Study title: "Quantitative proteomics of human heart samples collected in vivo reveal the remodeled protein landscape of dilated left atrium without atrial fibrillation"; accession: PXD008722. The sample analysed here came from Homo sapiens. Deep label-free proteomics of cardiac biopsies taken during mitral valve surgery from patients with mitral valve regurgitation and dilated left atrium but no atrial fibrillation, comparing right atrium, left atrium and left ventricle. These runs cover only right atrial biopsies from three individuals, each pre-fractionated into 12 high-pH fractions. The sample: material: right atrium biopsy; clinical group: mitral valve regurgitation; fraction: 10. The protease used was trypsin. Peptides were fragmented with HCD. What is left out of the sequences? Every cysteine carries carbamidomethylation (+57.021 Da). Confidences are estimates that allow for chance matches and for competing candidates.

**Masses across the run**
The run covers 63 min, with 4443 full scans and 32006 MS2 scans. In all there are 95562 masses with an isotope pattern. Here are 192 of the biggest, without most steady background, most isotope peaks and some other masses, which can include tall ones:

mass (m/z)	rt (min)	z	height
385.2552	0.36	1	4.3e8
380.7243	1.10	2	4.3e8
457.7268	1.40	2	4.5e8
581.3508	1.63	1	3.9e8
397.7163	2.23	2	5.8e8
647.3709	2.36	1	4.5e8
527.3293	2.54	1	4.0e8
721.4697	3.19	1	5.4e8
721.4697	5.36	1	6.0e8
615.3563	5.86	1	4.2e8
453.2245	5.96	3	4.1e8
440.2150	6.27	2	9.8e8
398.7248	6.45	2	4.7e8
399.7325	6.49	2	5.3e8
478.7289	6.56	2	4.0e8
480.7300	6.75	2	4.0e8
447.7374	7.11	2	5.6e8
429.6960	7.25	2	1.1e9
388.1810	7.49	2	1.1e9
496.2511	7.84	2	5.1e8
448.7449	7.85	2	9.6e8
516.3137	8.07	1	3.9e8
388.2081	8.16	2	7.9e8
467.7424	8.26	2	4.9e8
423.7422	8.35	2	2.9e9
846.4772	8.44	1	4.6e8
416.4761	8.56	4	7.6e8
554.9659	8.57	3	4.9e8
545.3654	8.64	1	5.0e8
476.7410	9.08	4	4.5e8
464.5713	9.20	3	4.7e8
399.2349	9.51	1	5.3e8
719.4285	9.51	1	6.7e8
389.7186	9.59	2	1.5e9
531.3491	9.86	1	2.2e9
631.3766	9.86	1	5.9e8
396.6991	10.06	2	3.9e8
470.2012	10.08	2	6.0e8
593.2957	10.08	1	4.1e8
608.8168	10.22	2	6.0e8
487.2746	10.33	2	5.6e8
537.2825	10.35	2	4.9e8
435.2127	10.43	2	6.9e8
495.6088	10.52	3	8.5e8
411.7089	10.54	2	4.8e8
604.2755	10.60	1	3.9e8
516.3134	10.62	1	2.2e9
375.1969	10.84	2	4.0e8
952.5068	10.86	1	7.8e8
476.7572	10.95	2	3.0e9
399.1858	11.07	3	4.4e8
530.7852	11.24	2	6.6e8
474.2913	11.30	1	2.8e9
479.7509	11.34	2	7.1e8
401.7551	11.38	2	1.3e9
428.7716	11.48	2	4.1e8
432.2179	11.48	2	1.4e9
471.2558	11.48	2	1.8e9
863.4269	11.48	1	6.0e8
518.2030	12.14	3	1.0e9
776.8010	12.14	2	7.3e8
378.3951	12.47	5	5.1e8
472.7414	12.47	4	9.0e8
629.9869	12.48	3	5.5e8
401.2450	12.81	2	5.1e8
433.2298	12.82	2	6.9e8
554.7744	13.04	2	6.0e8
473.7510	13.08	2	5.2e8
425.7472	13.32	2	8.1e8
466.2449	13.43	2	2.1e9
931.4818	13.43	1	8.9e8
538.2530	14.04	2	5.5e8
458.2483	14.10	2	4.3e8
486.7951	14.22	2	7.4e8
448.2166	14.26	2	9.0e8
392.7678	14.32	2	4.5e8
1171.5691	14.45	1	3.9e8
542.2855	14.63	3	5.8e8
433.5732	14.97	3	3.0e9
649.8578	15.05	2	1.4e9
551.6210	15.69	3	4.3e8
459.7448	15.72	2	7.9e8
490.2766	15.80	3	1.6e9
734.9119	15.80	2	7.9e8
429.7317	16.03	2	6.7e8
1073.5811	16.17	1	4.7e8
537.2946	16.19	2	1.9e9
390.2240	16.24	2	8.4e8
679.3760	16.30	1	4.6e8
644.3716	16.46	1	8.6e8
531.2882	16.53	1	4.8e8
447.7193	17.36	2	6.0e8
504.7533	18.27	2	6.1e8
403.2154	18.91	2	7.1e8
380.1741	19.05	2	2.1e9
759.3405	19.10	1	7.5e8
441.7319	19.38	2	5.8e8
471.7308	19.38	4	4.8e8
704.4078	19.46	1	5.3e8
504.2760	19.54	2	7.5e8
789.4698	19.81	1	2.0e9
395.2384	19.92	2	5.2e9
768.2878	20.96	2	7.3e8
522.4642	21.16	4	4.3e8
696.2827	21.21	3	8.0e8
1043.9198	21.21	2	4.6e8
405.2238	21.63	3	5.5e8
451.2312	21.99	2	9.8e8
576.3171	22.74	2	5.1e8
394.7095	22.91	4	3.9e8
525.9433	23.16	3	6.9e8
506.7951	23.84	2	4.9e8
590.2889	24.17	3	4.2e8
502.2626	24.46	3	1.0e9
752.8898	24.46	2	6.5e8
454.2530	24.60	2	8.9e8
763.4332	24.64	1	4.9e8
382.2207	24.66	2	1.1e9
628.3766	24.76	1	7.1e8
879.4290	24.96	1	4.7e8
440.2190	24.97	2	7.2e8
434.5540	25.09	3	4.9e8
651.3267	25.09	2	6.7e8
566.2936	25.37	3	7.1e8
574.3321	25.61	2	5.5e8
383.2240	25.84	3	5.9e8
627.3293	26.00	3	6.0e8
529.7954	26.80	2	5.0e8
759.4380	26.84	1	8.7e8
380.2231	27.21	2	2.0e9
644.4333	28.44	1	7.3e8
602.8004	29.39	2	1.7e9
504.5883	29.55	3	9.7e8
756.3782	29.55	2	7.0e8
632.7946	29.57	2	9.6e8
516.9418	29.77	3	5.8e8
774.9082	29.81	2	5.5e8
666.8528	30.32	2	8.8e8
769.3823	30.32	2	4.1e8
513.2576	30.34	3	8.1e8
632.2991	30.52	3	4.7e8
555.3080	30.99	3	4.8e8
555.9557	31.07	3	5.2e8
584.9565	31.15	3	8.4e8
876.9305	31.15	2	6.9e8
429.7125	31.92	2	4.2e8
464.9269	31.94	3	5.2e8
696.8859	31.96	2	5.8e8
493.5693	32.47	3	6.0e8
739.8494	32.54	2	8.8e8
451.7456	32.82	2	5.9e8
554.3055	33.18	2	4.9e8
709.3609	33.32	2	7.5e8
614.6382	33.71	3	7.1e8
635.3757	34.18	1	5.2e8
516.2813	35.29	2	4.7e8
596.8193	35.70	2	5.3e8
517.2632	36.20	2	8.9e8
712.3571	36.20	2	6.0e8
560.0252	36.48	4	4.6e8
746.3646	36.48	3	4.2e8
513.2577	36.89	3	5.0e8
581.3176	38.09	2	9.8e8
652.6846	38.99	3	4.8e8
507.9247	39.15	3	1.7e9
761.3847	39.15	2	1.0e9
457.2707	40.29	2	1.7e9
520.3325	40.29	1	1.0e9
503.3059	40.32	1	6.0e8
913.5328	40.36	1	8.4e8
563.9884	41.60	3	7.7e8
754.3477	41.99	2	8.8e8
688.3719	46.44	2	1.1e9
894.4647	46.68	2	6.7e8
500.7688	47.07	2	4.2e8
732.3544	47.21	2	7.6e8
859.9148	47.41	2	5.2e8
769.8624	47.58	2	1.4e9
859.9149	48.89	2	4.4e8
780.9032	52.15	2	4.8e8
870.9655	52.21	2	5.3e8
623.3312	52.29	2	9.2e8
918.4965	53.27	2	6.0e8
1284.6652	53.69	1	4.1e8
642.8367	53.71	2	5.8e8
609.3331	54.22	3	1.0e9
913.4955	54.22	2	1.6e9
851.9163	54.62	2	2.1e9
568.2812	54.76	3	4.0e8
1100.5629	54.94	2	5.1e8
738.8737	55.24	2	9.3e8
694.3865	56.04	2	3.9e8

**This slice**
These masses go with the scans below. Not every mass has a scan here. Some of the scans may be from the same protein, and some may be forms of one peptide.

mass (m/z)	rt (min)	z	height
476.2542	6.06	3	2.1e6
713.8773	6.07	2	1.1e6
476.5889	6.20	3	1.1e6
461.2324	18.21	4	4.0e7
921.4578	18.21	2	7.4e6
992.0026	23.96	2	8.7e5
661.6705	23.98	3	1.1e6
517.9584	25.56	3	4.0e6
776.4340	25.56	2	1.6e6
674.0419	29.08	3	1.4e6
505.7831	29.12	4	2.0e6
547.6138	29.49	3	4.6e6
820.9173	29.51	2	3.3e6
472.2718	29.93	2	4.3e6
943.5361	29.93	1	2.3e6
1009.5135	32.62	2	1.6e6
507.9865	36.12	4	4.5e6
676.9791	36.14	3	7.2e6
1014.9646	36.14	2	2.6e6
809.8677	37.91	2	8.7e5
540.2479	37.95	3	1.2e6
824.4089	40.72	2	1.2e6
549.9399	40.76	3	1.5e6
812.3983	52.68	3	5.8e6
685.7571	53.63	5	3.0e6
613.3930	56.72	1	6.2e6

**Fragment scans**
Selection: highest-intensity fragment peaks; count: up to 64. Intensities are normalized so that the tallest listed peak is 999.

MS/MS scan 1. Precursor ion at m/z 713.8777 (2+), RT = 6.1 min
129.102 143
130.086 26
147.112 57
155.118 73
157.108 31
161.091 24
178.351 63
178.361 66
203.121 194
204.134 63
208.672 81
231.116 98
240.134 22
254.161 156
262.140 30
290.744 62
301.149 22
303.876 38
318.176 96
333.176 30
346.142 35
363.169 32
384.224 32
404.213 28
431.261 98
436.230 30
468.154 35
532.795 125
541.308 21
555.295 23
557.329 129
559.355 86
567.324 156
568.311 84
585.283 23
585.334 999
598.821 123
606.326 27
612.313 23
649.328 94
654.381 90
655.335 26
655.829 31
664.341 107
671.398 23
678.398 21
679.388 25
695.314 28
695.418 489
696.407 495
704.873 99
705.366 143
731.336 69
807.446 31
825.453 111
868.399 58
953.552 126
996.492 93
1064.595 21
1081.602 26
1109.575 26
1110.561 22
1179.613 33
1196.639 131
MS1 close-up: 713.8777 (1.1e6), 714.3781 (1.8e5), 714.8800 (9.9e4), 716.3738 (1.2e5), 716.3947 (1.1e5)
Leading candidate: VMDQKEHKLNGK - firm
Protein: Heterogeneous nuclear ribonucleoprotein D0 (HNRNPD, Q14103)
Peak identities: 129.102 [y1-H2O]; 130.086 [y1-NH3]; 147.112 [y1]; 203.121 [a2]; 204.134 [y2]; 231.116 [b2]; 301.149 [y3-NH3]; 318.176 [y3]; 346.142 [b3]; 431.261 [y4]; 532.795 [y9-NH3(2+)]; 541.308 [y9(2+)]; 555.295 [b9(2+)]; 559.355 [y5]; 598.821 [y10(2+)]; 612.313 [b10(2+)]; 655.335 [y11-H2O(2+)]; 655.829 [y11-NH3(2+)]; 664.341 [y11(2+)]; 679.388 [y6-NH3]; 696.407 [y6]; 704.873 [prec-H2O(2+)]; 705.366 [prec-NH3(2+)]; 731.336 [b6]; 807.446 [y7-H2O]; 825.453 [y7]; 868.399 [b7]; 953.552 [y8]; 996.492 [b8]; 1081.602 [y9]; 1109.575 [b9]; 1179.613 [y10-NH3]; 1196.639 [y10]

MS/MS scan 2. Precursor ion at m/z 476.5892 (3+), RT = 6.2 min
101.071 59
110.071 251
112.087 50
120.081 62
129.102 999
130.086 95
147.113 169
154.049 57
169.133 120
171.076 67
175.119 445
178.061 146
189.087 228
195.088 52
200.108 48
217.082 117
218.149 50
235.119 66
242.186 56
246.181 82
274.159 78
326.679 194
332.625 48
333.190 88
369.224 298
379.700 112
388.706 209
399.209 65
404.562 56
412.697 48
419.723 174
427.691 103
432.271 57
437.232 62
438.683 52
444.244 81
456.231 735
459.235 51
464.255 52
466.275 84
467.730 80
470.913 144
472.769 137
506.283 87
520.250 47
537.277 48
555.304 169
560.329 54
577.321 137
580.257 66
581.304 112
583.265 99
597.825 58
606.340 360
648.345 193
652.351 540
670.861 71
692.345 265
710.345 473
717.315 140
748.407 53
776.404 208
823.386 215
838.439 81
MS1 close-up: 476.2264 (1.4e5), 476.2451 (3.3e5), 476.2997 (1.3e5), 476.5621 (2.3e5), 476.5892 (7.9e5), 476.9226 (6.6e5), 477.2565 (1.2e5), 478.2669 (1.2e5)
Leading candidate: SEFRKQPVGHSR - firm
Protein: ATP synthase mitochondrial F1 complex assembly factor 1 (ATPAF1, Q5TC12)
Peak identities: 101.071 [imm(Q)]; 110.071 [imm(H)]; 112.087 [imm(R-NH3)]; 120.081 [imm(F)]; 175.119 [y1]; 189.087 [a2]; 195.088 [GH internal]; 200.108 [y3(2+)]; 217.082 [b2]; 326.679 [y6(2+)]; 379.700 [b6-H2O(2+)]; 388.706 [b6(2+)]; 399.209 [y3]; 404.562 [y10(3+)]; 432.271 [FRK internal]; 437.232 [b7(2+)]; 456.231 [y4]; 470.913 [prec-NH3(3+)]; 520.250 [b4]; 555.304 [y5]; 560.329 [FRKQ internal]; 597.825 [y10-NH3(2+)]; 606.340 [y10(2+)]; 648.345 [b5]; 652.351 [y6]; 670.861 [y11(2+)]; 748.407 [a6]; 776.404 [b6]
Likely interfering peptide: KMDAHPPR (2+, m/z 476.25): 369.224 [y3]; 506.283 [y4]; 577.321 [y5]; 583.265 [b5]; 692.345 [y6]; 823.386 [y7]

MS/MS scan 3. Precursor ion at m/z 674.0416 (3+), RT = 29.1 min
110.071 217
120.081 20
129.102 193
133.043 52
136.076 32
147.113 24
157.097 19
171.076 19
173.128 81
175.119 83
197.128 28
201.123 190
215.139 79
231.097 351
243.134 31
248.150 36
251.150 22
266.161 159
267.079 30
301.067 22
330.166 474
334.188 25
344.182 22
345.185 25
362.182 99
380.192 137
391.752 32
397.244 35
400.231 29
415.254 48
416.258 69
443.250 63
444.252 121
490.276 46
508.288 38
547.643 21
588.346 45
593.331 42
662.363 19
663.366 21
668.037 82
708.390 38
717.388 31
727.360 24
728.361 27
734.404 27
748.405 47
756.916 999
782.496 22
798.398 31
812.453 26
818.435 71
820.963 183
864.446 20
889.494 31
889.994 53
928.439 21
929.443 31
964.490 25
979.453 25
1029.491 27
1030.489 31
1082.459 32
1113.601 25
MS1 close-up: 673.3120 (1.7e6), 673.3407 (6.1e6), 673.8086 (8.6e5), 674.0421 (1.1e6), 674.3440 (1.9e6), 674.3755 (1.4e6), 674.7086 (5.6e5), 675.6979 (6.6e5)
Leading candidate: EIHKPGYLANDRLLPQR - firm
Protein: Radixin (RDX, P35241)
Peak identities: 110.071 [imm(H)]; 136.076 [imm(Y)]; 175.119 [y1]; 215.139 [a2]; 243.134 [b2]; 251.150 [IH internal]; 266.161 [HK internal]; 362.182 [b3-H2O]; 380.192 [b3]; 391.752 [y6(2+)]; 400.231 [y3]; 490.276 [b4-H2O]; 508.288 [b4]; 547.643 [y14(3+)]; 593.331 [y15(3+)]; 662.363 [b6]; 668.037 [prec-H2O(3+)]; 708.390 [y12(2+)]; 748.405 [y13-NH3(2+)]; 756.916 [y13(2+)]; 782.496 [y6]; 812.453 [y14-NH3(2+)]; 820.963 [y14(2+)]; 889.494 [y15(2+)]; 889.994 [y15(2+) M+1]

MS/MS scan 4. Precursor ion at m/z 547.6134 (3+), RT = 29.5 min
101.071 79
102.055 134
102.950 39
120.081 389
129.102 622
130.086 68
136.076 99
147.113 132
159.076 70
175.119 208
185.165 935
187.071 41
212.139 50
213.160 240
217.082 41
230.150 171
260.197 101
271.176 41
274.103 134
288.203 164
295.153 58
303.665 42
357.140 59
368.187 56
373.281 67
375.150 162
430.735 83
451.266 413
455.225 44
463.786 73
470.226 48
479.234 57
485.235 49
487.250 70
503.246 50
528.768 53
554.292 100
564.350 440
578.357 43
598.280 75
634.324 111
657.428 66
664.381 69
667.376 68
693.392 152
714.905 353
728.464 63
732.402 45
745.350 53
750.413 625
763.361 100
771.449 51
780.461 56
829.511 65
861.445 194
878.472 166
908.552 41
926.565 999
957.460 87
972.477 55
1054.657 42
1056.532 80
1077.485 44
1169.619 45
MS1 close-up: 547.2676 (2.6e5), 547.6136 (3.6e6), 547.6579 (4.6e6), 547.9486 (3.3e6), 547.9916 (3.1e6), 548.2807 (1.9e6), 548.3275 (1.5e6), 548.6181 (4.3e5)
Leading candidate: KKN(deam)DFEQGELYLR - fair
Protein: Serine beta-lactamase-like protein LACTB, mitochondrial (LACTB, P83111), if the peptide is right
Peak identities: 101.071 [imm(Q)]; 102.055 [imm(E)]; 120.081 [imm(F)]; 129.102 [b2(2+)]; 136.076 [imm(Y)]; 159.076 [GE-CO internal]; 175.119 [y1]; 187.071 [GE internal]; 271.176 [y2-NH3]; 288.203 [y2]; 430.735 [y7-H2O(2+)]; 451.266 [y3]; 470.226 [b4-NH3]; 487.250 [b4]; 564.350 [y4]; 634.324 [b5]; 693.392 [y5]; 732.402 [y6-H2O]; 745.350 [b6-H2O]; 750.413 [y6]; 763.361 [b6]; 861.445 [y7-NH3]; 878.472 [y7]; 1077.485 [b9]

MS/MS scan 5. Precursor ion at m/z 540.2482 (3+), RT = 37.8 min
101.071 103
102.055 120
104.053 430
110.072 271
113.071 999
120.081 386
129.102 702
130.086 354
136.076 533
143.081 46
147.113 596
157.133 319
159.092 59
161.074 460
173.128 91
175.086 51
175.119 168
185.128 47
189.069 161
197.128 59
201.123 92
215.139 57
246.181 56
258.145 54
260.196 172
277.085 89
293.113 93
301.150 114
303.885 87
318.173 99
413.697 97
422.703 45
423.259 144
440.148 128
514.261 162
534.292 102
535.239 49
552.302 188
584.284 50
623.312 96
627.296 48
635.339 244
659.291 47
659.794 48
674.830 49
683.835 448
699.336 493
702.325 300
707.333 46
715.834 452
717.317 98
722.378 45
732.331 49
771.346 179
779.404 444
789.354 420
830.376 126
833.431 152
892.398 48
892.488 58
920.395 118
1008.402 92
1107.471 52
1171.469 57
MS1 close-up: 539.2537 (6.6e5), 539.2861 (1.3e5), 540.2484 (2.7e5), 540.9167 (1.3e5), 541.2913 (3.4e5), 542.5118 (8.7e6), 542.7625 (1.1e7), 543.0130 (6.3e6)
Leading candidate: GMLREDSMM(ox)EYLK - firm
Protein: Radixin (RDX, P35241)
Peak identities: 102.055 [imm(E)]; 104.053 [imm(M)]; 129.102 [y1-H2O]; 130.086 [y1-NH3]; 136.076 [imm(Y)]; 147.113 [y1]; 161.074 [a2]; 189.069 [b2]; 260.196 [y2]; 277.085 [M(ox)E internal]; 293.113 [EY internal]; 423.259 [y3]; 440.148 [M(ox)EY internal]; 514.261 [LRED internal]; 534.292 [y4-H2O]; 552.302 [y4]; 627.296 [y10-CH4SO(2+)]; 635.339 [y5-CH4SO]; 659.291 [y10(2+)]; 659.794 [y10(2+) M+1]; 683.835 [y11-CH4SO(2+)]; 699.336 [y5]; 702.325 [b6]; 715.834 [y11(2+)]; 771.346 [b7-H2O]; 789.354 [b7]; 830.376 [y6]; 892.398 [a8]; 920.395 [b8]

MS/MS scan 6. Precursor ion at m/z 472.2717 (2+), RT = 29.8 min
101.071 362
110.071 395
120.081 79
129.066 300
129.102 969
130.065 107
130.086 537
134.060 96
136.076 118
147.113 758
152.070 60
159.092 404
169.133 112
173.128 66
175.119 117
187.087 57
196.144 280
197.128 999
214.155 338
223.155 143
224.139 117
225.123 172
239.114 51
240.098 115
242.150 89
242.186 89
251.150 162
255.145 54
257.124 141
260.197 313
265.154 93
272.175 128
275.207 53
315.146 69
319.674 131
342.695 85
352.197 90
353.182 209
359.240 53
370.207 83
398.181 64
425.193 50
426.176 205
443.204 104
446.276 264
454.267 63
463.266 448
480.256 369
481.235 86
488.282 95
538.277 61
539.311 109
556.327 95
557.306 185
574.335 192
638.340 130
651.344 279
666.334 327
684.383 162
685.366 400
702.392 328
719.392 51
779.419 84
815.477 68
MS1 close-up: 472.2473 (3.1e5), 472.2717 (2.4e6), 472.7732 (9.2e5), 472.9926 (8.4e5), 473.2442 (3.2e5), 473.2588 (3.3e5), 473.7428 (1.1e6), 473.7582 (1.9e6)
Leading candidate: QIQQWIK - firm
Protein: Translation initiation factor IF-3, mitochondrial (MTIF3, Q9H2K0)
Peak identities: 101.071 [a1]; 129.102 [y1-H2O]; 130.086 [y1-NH3]; 147.113 [y1]; 159.092 [imm(W)]; 214.155 [a2]; 224.139 [b2-H2O]; 225.123 [b2-NH3]; 242.150 [b2]; 242.186 [y2-H2O]; 257.124 [QQ internal]; 260.197 [y2]; 315.146 [QW internal]; 352.197 [b3-H2O]; 353.182 [b3-NH3]; 370.207 [b3]; 443.204 [QQW internal]; 446.276 [y3]; 463.266 [prec-H2O(2+)]; 480.256 [b4-H2O]; 481.235 [b4-NH3]; 556.327 [y4-H2O]; 557.306 [y4-NH3]; 574.335 [y4]; 666.334 [b5-H2O]; 685.366 [y5-NH3]; 702.392 [y5]; 779.419 [b6-H2O]; 815.477 [y6]

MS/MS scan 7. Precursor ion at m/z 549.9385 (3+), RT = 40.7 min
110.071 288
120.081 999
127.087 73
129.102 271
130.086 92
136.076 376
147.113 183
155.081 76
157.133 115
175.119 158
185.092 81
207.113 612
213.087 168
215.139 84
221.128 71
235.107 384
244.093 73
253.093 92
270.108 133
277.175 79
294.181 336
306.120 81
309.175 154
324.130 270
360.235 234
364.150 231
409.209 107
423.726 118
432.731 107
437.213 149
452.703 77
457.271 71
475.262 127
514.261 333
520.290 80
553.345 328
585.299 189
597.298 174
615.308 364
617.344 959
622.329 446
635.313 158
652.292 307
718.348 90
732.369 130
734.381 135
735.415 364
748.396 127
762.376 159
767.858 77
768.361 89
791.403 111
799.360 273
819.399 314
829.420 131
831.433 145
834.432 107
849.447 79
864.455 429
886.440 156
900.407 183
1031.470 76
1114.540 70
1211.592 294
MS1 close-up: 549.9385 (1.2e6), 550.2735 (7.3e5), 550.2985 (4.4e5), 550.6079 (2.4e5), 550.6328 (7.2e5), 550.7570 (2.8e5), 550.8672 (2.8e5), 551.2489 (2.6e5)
Leading candidate: IADHPTLTFNEDFK - firm
Protein: Sorting nexin-7 (SNX7, Q9UNH6)
Peak identities: 110.071 [imm(H)]; 120.081 [imm(F)]; 129.102 [y1-H2O]; 130.086 [y1-NH3]; 147.113 [y1]; 157.133 [a2]; 294.181 [y2]; 324.130 [ADH internal]; 409.209 [y3]; 437.213 [b4]; 597.298 [y10-H2O(2+)]; 635.313 [b6]; 652.292 [y5]; 748.396 [b7]; 767.858 [y13(2+)]; 768.361 [y13(2+) M+1]; 799.360 [y6]; 831.433 [b8-H2O]; 849.447 [b8]; 900.407 [y7]; 1114.540 [y9]; 1211.592 [y10]

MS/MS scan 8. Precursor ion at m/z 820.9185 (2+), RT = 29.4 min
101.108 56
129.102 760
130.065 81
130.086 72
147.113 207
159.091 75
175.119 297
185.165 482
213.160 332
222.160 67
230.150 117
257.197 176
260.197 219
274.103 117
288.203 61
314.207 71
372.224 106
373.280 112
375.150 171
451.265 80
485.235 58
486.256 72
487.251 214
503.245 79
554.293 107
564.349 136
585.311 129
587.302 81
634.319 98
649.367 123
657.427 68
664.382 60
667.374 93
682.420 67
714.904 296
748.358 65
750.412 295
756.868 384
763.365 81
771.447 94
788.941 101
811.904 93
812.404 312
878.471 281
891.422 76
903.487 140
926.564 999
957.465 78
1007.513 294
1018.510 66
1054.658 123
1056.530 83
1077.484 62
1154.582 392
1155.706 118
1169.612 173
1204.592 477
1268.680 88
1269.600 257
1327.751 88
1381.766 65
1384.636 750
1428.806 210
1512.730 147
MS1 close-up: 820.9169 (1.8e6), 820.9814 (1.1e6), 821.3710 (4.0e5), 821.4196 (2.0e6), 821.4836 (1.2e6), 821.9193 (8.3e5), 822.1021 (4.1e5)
Leading candidate: KKN(deam)DFEQGELYLR - firm
Protein: Serine beta-lactamase-like protein LACTB, mitochondrial (LACTB, P83111)
Peak identities: 101.108 [a1]; 175.119 [y1]; 257.197 [b2]; 288.203 [y2]; 372.224 [b3]; 451.265 [y3]; 487.251 [b4]; 564.349 [y4]; 634.319 [b5]; 748.358 [y12-NH3(2+)]; 750.412 [y6]; 756.868 [y12(2+)]; 763.365 [b6]; 811.904 [prec-H2O(2+)]; 812.404 [prec-NH3(2+)]; 878.471 [y7]; 891.422 [b7]; 1007.513 [y8]; 1077.484 [b9]; 1154.582 [y9]; 1269.600 [y10]; 1384.636 [y11]; 1512.730 [y12]

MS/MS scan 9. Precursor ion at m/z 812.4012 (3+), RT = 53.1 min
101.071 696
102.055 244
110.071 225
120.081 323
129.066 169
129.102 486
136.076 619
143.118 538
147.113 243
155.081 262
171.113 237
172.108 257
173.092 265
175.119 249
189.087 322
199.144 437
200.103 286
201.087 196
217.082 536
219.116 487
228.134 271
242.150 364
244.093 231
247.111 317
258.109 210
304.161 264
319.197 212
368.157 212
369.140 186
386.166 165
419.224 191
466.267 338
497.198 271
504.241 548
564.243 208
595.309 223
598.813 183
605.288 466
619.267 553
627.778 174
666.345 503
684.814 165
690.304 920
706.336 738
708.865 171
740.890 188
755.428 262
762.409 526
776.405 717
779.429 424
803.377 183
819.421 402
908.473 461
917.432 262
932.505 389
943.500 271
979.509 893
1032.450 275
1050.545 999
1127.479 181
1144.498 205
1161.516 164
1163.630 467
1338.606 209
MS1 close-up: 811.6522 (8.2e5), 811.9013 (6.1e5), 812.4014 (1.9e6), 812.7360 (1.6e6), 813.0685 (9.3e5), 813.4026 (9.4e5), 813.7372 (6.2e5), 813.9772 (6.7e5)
Leading candidate: QAADQMKNQEQLAAELAEFTAK - firm
Protein: Radixin (RDX, P35241)
Peak identities: 101.071 [a1]; 102.055 [imm(E)]; 120.081 [imm(F)]; 129.102 [y1-H2O]; 147.113 [y1]; 172.108 [a2]; 200.103 [b2]; 258.109 [AAD internal]; 319.197 [y3]; 368.157 [b4-H2O]; 369.140 [b4-NH3]; 386.166 [b4]; 466.267 [y4]; 497.198 [b5-NH3]; 564.243 [b10-NH3(2+)]; 595.309 [y5]; 627.778 [b11-H2O(2+)]; 666.345 [y6]; 684.814 [b12-NH3(2+)]; 762.409 [y7-NH3]; 779.429 [y7]; 908.473 [y8]; 979.509 [y9]; 1050.545 [y10]; 1127.479 [b10-NH3]; 1144.498 [b10]; 1163.630 [y11]

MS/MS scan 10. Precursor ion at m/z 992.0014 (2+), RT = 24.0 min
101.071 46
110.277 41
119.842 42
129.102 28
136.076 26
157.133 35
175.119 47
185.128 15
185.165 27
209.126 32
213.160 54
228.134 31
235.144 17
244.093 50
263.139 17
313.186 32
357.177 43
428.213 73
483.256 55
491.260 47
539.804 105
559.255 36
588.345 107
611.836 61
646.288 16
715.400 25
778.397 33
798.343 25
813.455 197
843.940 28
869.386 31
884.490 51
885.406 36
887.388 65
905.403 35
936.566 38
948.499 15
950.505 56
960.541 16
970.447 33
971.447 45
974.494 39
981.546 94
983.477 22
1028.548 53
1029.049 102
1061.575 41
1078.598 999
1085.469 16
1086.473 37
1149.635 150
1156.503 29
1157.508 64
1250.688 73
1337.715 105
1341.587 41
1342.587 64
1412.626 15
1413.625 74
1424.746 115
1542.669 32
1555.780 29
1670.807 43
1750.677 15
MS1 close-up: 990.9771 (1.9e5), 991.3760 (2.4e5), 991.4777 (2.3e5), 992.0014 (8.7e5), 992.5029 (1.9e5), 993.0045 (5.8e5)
Leading candidate: ALQDMSSTAPPAPQPSTRK - firm
Protein: Phosphatidylinositol 3,4,5-trisphosphate 5-phosphatase 2 (INPPL1, O15357)
Peak identities: 101.071 [imm(Q)]; 129.102 [y1-H2O]; 157.133 [a2]; 185.128 [b2]; 244.093 [QD internal]; 313.186 [b3]; 357.177 [LQD internal]; 428.213 [b4]; 491.260 [PPAPQ internal]; 539.804 [y10(2+)]; 559.255 [b5]; 588.345 [y5]; 646.288 [b6]; 778.397 [y15(2+)]; 813.455 [y7]; 884.490 [y8]; 887.388 [b9-H2O]; 905.403 [b9]; 981.546 [y9]; 1061.575 [y10-NH3]; 1078.598 [y10]; 1149.635 [y11]; 1250.688 [y12]; 1337.715 [y13]; 1424.746 [y14]; 1555.780 [y15]; 1670.807 [y16]

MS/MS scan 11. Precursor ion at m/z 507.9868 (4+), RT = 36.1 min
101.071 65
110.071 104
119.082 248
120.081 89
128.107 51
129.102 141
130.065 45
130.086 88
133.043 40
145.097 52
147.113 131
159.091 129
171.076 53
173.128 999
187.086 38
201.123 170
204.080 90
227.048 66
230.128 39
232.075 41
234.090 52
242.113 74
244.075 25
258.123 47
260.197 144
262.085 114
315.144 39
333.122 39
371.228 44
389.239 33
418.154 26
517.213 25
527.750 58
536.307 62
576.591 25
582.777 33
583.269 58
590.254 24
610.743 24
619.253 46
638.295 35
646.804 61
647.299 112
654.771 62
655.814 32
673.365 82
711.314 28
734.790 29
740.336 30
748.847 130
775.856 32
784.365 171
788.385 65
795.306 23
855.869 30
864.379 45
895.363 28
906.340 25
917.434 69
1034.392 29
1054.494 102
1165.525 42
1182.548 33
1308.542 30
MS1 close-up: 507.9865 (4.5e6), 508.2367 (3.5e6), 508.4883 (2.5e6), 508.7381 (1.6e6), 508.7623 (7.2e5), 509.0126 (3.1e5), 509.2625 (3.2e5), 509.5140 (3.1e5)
Leading candidate: SLTCAWQQHEDHFELK - firm
Protein: Trimethyllysine dioxygenase, mitochondrial (TMLHE, Q9NVH6)
Peak identities: 101.071 [imm(Q)]; 110.071 [imm(H)]; 120.081 [imm(F)]; 129.102 [y1-H2O]; 130.086 [y1-NH3]; 133.043 [imm(C(cam))]; 147.113 [y1]; 159.091 [imm(W)]; 173.128 [a2]; 201.123 [b2]; 204.080 [CA-CO internal]; 230.128 [AW-CO internal]; 232.075 [CA internal]; 234.090 [TC-CO internal]; 244.075 [TC-H2O internal]; 258.123 [AW internal]; 260.197 [y2]; 262.085 [TC internal]; 315.144 [WQ internal]; 333.122 [TCA internal]; 371.228 [y3-H2O]; 389.239 [y3]; 418.154 [CAW internal]; 527.750 [y8(2+)]; 536.307 [y4]; 576.591 [y13(3+)]; 582.777 [y9-H2O(2+)]; 583.269 [y9-NH3(2+)]; 646.804 [y10-H2O(2+)]; 647.299 [y10-NH3(2+)]; 655.814 [y10(2+)]; 673.365 [y5]; 740.336 [y11-NH3(2+)]; 748.847 [y11(2+)]; 775.856 [y12-NH3(2+)]; 784.365 [y12(2+)]; 788.385 [y6]; 855.869 [y13-NH3(2+)]; 864.379 [y13(2+)]; 917.434 [y7]; 1054.494 [y8]; 1165.525 [y9-NH3]; 1182.548 [y9]

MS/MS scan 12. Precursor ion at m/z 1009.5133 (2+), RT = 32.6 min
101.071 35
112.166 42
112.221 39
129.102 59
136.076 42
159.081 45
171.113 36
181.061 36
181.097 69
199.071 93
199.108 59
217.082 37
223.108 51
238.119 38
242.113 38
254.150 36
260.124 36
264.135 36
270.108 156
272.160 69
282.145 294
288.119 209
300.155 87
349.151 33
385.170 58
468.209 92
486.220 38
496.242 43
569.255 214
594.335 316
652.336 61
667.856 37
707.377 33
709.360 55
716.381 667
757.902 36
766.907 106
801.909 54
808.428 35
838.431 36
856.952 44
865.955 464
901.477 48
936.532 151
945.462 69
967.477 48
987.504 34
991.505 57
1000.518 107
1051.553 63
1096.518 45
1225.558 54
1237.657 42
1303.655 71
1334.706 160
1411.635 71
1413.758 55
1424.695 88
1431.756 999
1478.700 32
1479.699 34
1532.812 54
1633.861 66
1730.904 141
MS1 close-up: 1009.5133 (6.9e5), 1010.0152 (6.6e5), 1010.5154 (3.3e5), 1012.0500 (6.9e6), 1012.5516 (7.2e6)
Leading candidate: (ac)-SSAPTTPPSVDKVDGFSRK - firm
Protein: Serine/threonine-protein phosphatase 2A 56 kDa regulatory subunit epsilon isoform (PPP2R5E, Q16537)
Peak identities: 129.102 [y1-H2O]; 171.113 [PT-CO internal]; 181.097 [PT-H2O internal]; 199.071 [b2-H2O]; 199.108 [PT internal]; 217.082 [b2]; 260.124 [a3]; 264.135 [PPS-H2O internal]; 270.108 [b3-H2O]; 282.145 [PPS internal]; 288.119 [b3]; 300.155 [PTT internal]; 385.170 [b4]; 468.209 [b5-H2O]; 486.220 [b5]; 496.242 [PPSVD internal]; 569.255 [b6-H2O]; 594.335 [y5]; 667.856 [y12(2+)]; 707.377 [y13-H2O(2+)]; 709.360 [y6]; 716.381 [y13(2+)]; 757.902 [y14-H2O(2+)]; 766.907 [y14(2+)]; 808.428 [y7]; 856.952 [y16-H2O(2+)]; 865.955 [y16(2+)]; 901.477 [y17(2+)]; 936.532 [y8]; 967.477 [b10]; 1000.518 [prec-H2O(2+)]; 1051.553 [y9]; 1237.657 [y11]; 1334.706 [y12]; 1413.758 [y13-H2O]; 1424.695 [b14]; 1431.756 [y13]; 1532.812 [y14]; 1633.861 [y15]; 1730.904 [y16]

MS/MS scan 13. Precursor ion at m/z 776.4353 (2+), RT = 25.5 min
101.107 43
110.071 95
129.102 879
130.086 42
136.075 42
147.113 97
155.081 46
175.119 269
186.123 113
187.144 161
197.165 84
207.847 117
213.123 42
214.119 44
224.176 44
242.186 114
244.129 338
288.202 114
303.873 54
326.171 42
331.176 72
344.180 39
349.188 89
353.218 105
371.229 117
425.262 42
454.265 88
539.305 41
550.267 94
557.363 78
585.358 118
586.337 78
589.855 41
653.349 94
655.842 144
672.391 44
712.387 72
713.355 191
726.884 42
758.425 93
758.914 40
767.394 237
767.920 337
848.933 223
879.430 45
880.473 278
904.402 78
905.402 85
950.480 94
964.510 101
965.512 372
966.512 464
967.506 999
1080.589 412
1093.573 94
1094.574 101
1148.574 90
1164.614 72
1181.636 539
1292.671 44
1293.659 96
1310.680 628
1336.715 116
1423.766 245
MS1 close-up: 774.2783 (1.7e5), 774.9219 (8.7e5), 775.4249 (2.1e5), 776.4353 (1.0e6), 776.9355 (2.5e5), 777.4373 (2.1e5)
Leading candidate: KLETLSLNNNHLR - firm
Protein: Leucine-rich repeat-containing protein 57 (LRRC57, Q8N9N7)
Peak identities: 101.107 [a1]; 110.071 [imm(H)]; 175.119 [y1]; 224.176 [b2-H2O]; 242.186 [b2]; 288.202 [y2]; 326.171 [LET-H2O internal]; 344.180 [LET internal]; 353.218 [b3-H2O]; 371.229 [b3]; 425.262 [y3]; 454.265 [b4-H2O]; 539.305 [y4]; 557.363 [a5]; 585.358 [b5]; 653.349 [y5]; 655.842 [y11(2+)]; 672.391 [b6]; 712.387 [y12(2+)]; 767.394 [y6]; 767.920 [prec-NH3(2+)]; 880.473 [y7]; 950.480 [y8-NH3]; 967.506 [y8]; 1080.589 [y9]; 1164.614 [y10-NH3]; 1181.636 [y10]; 1292.671 [y11-H2O]; 1293.659 [y11-NH3]; 1310.680 [y11]; 1423.766 [y12]

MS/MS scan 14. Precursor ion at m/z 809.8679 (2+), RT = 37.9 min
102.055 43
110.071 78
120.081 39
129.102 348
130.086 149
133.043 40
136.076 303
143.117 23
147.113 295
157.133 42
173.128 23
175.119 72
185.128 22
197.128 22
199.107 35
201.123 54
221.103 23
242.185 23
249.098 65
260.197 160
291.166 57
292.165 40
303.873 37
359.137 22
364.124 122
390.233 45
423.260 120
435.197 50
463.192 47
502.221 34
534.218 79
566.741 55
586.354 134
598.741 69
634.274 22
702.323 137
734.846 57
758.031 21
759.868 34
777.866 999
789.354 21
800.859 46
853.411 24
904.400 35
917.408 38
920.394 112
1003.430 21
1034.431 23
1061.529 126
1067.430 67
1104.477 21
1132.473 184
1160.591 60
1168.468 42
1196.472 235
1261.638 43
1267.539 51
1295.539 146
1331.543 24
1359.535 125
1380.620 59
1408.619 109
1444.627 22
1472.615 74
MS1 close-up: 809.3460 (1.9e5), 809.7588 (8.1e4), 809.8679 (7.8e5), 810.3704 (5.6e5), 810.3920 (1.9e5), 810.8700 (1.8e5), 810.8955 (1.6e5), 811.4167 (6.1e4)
Same neutral mass as scan 5, in a different charge state and at about the same time. Shared peaks include scan 5's b6, b7, b8, y1, y2 and y3.
Leading candidate: GMLREDSMM(ox)EYLK - good
Protein: Radixin (RDX, P35241)
Peak identities: 102.055 [imm(E)]; 129.102 [y1-H2O]; 130.086 [y1-NH3]; 136.076 [imm(Y)]; 147.113 [y1]; 242.185 [y2-H2O]; 260.197 [y2]; 423.260 [y3]; 534.218 [b9(2+)]; 598.741 [b10(2+)]; 702.323 [b6]; 777.866 [prec-CH4SO(2+)]; 789.354 [b7]; 800.859 [prec-H2O(2+)]; 853.411 [y7-CH4SO]; 917.408 [y7]; 920.394 [b8]; 1003.430 [b9-CH4SO]; 1067.430 [b9]; 1132.473 [b10-CH4SO]; 1196.472 [b10]; 1295.539 [b11-CH4SO]; 1331.543 [a11]; 1359.535 [b11]; 1408.619 [b12-CH4SO]; 1444.627 [a12]; 1472.615 [b12]

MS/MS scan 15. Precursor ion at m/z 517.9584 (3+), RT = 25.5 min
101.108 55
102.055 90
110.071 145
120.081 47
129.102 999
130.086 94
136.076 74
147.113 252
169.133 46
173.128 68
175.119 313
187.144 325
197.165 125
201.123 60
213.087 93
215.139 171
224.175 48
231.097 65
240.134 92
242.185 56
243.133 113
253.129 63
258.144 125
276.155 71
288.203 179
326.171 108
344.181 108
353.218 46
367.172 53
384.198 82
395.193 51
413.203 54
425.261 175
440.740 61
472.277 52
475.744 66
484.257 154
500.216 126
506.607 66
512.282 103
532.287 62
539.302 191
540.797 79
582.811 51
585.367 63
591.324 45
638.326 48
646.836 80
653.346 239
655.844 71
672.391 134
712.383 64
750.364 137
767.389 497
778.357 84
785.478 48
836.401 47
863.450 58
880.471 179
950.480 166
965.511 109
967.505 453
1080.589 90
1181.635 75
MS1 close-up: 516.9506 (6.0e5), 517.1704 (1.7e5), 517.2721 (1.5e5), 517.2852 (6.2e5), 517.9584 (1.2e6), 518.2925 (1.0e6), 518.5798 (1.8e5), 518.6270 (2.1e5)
The same neutral mass as scan 13, at another charge and at about the same time. Recurring here: scan 13's y5, y6, y7, y8, y9, y10, y11(2+) and y12(2+).
Leading candidate: KLETLSLNNNHLR - firm
Protein: Leucine-rich repeat-containing protein 57 (LRRC57, Q8N9N7)
Peak identities: 101.108 [a1]; 102.055 [imm(E)]; 110.071 [imm(H)]; 173.128 [LS-CO internal]; 175.119 [y1]; 187.144 [TL-CO internal]; 201.123 [LS internal]; 213.087 [ET-H2O internal]; 215.139 [TL internal]; 224.175 [b2-H2O]; 231.097 [ET internal]; 242.185 [b2]; 243.133 [LE internal]; 288.203 [y2]; 326.171 [LET-H2O internal]; 344.181 [LET internal]; 353.218 [b3-H2O]; 384.198 [y6(2+)]; 425.261 [y3]; 440.740 [y7(2+)]; 472.277 [b4]; 475.744 [y8-NH3(2+)]; 484.257 [y8(2+)]; 512.282 [prec-NH3(3+)]; 532.287 [y9-NH3(2+)]; 539.302 [y4]; 540.797 [y9(2+)]; 582.811 [y10-NH3(2+)]; 591.324 [y10(2+)]; 646.836 [y11-H2O(2+)]; 653.346 [y5]; 655.844 [y11(2+)]; 672.391 [b6]; 712.383 [y12(2+)]; 750.364 [y6-NH3]; 767.389 [y6]; 785.478 [b7]; 863.450 [y7-NH3]; 880.471 [y7]; 950.480 [y8-NH3]; 967.505 [y8]; 1080.589 [y9]; 1181.635 [y10]

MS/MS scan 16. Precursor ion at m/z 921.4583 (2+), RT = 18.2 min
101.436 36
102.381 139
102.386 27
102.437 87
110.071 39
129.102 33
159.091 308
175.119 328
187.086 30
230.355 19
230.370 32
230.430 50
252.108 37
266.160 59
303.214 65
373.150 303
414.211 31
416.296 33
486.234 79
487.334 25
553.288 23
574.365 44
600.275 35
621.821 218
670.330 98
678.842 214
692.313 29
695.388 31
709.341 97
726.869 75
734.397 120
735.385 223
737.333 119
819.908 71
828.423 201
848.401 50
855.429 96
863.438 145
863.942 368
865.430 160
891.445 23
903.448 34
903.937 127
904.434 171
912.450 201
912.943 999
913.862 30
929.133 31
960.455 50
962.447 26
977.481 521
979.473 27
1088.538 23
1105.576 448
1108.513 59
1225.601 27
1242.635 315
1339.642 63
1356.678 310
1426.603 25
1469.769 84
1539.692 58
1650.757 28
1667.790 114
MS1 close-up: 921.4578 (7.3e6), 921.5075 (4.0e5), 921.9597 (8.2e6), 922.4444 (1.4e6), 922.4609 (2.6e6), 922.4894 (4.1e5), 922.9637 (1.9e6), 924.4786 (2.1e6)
Leading candidate: DAWLNHKNECSAIKR - firm
Protein: Histone-lysine N-methyltransferase SMYD1 (SMYD1, Q8NB12)
Peak identities: 110.071 [imm(H)]; 159.091 [imm(W)]; 175.119 [y1]; 252.108 [NH internal]; 266.160 [HK internal]; 303.214 [y2]; 373.150 [b3]; 414.211 [WLN internal]; 416.296 [y3]; 486.234 [b4]; 487.334 [y4]; 553.288 [y9(2+)]; 574.365 [y5]; 600.275 [b5]; 621.821 [y10(2+)]; 670.330 [y11-NH3(2+)]; 678.842 [y11(2+)]; 709.341 [a6]; 726.869 [y12-NH3(2+)]; 734.397 [y6]; 735.385 [y12(2+)]; 737.333 [b6]; 819.908 [y13-NH3(2+)]; 828.423 [y13(2+)]; 848.401 [b7-NH3]; 855.429 [y14-NH3(2+)]; 863.438 [y7]; 863.942 [y14(2+)]; 865.430 [b7]; 912.450 [prec-H2O(2+)]; 912.943 [prec-NH3(2+)]; 960.455 [y8-NH3]; 962.447 [b8-NH3]; 977.481 [y8]; 979.473 [b8]; 1105.576 [y9]; 1108.513 [b9]; 1225.601 [y10-NH3]; 1242.635 [y10]; 1339.642 [y11-NH3]; 1356.678 [y11]; 1426.603 [b12]; 1469.769 [y12]; 1539.692 [b13]; 1650.757 [b14-NH3]; 1667.790 [b14]

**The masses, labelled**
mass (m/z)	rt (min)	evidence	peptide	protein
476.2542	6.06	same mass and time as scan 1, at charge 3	VMDQKEHKLNGK	HNRNPD
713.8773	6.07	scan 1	VMDQKEHKLNGK	HNRNPD
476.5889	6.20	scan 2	SEFRKQPVGHSR	ATPAF1
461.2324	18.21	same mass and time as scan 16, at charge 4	DAWLNHKNECSAIKR	SMYD1
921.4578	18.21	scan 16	DAWLNHKNECSAIKR	SMYD1
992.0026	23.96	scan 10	ALQDMSSTAPPAPQPSTRK	INPPL1
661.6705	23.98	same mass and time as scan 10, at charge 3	ALQDMSSTAPPAPQPSTRK	INPPL1
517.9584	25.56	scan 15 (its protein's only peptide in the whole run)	KLETLSLNNNHLR	LRRC57 (rests on one peptide)
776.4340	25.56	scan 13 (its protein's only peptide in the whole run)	KLETLSLNNNHLR	LRRC57 (rests on one peptide)
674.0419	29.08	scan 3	EIHKPGYLANDRLLPQR	RDX
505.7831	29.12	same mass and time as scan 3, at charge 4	EIHKPGYLANDRLLPQR	RDX
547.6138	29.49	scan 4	KKN(deam)DFEQGELYLR (uncertain)	LACTB, if the peptide is right
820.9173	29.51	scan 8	KKN(deam)DFEQGELYLR	LACTB
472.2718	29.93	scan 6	QIQQWIK	MTIF3
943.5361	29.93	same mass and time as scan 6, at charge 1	QIQQWIK	MTIF3
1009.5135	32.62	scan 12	(ac)-SSAPTTPPSVDKVDGFSRK	PPP2R5E
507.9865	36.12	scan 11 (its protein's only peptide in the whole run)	SLTCAWQQHEDHFELK	TMLHE (rests on one peptide)
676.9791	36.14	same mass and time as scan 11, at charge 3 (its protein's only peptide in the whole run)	SLTCAWQQHEDHFELK	TMLHE (rests on one peptide)
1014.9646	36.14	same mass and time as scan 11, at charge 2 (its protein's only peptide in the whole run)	SLTCAWQQHEDHFELK	TMLHE (rests on one peptide)
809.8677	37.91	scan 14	GMLREDSMM(ox)EYLK	RDX
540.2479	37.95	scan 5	GMLREDSMM(ox)EYLK	RDX
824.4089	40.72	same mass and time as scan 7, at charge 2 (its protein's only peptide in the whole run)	IADHPTLTFNEDFK	SNX7 (rests on one peptide)
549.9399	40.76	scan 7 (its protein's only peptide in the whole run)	IADHPTLTFNEDFK	SNX7 (rests on one peptide)
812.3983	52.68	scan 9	QAADQMKNQEQLAAELAEFTAK	RDX
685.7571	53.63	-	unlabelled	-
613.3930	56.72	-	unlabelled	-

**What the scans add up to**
- Scans 3, 5, 9 and 14: 3 peptides of Radixin (RDX, P35241). These scans cover residues 140-156, 181-193 and 406-427 of its 583 residues.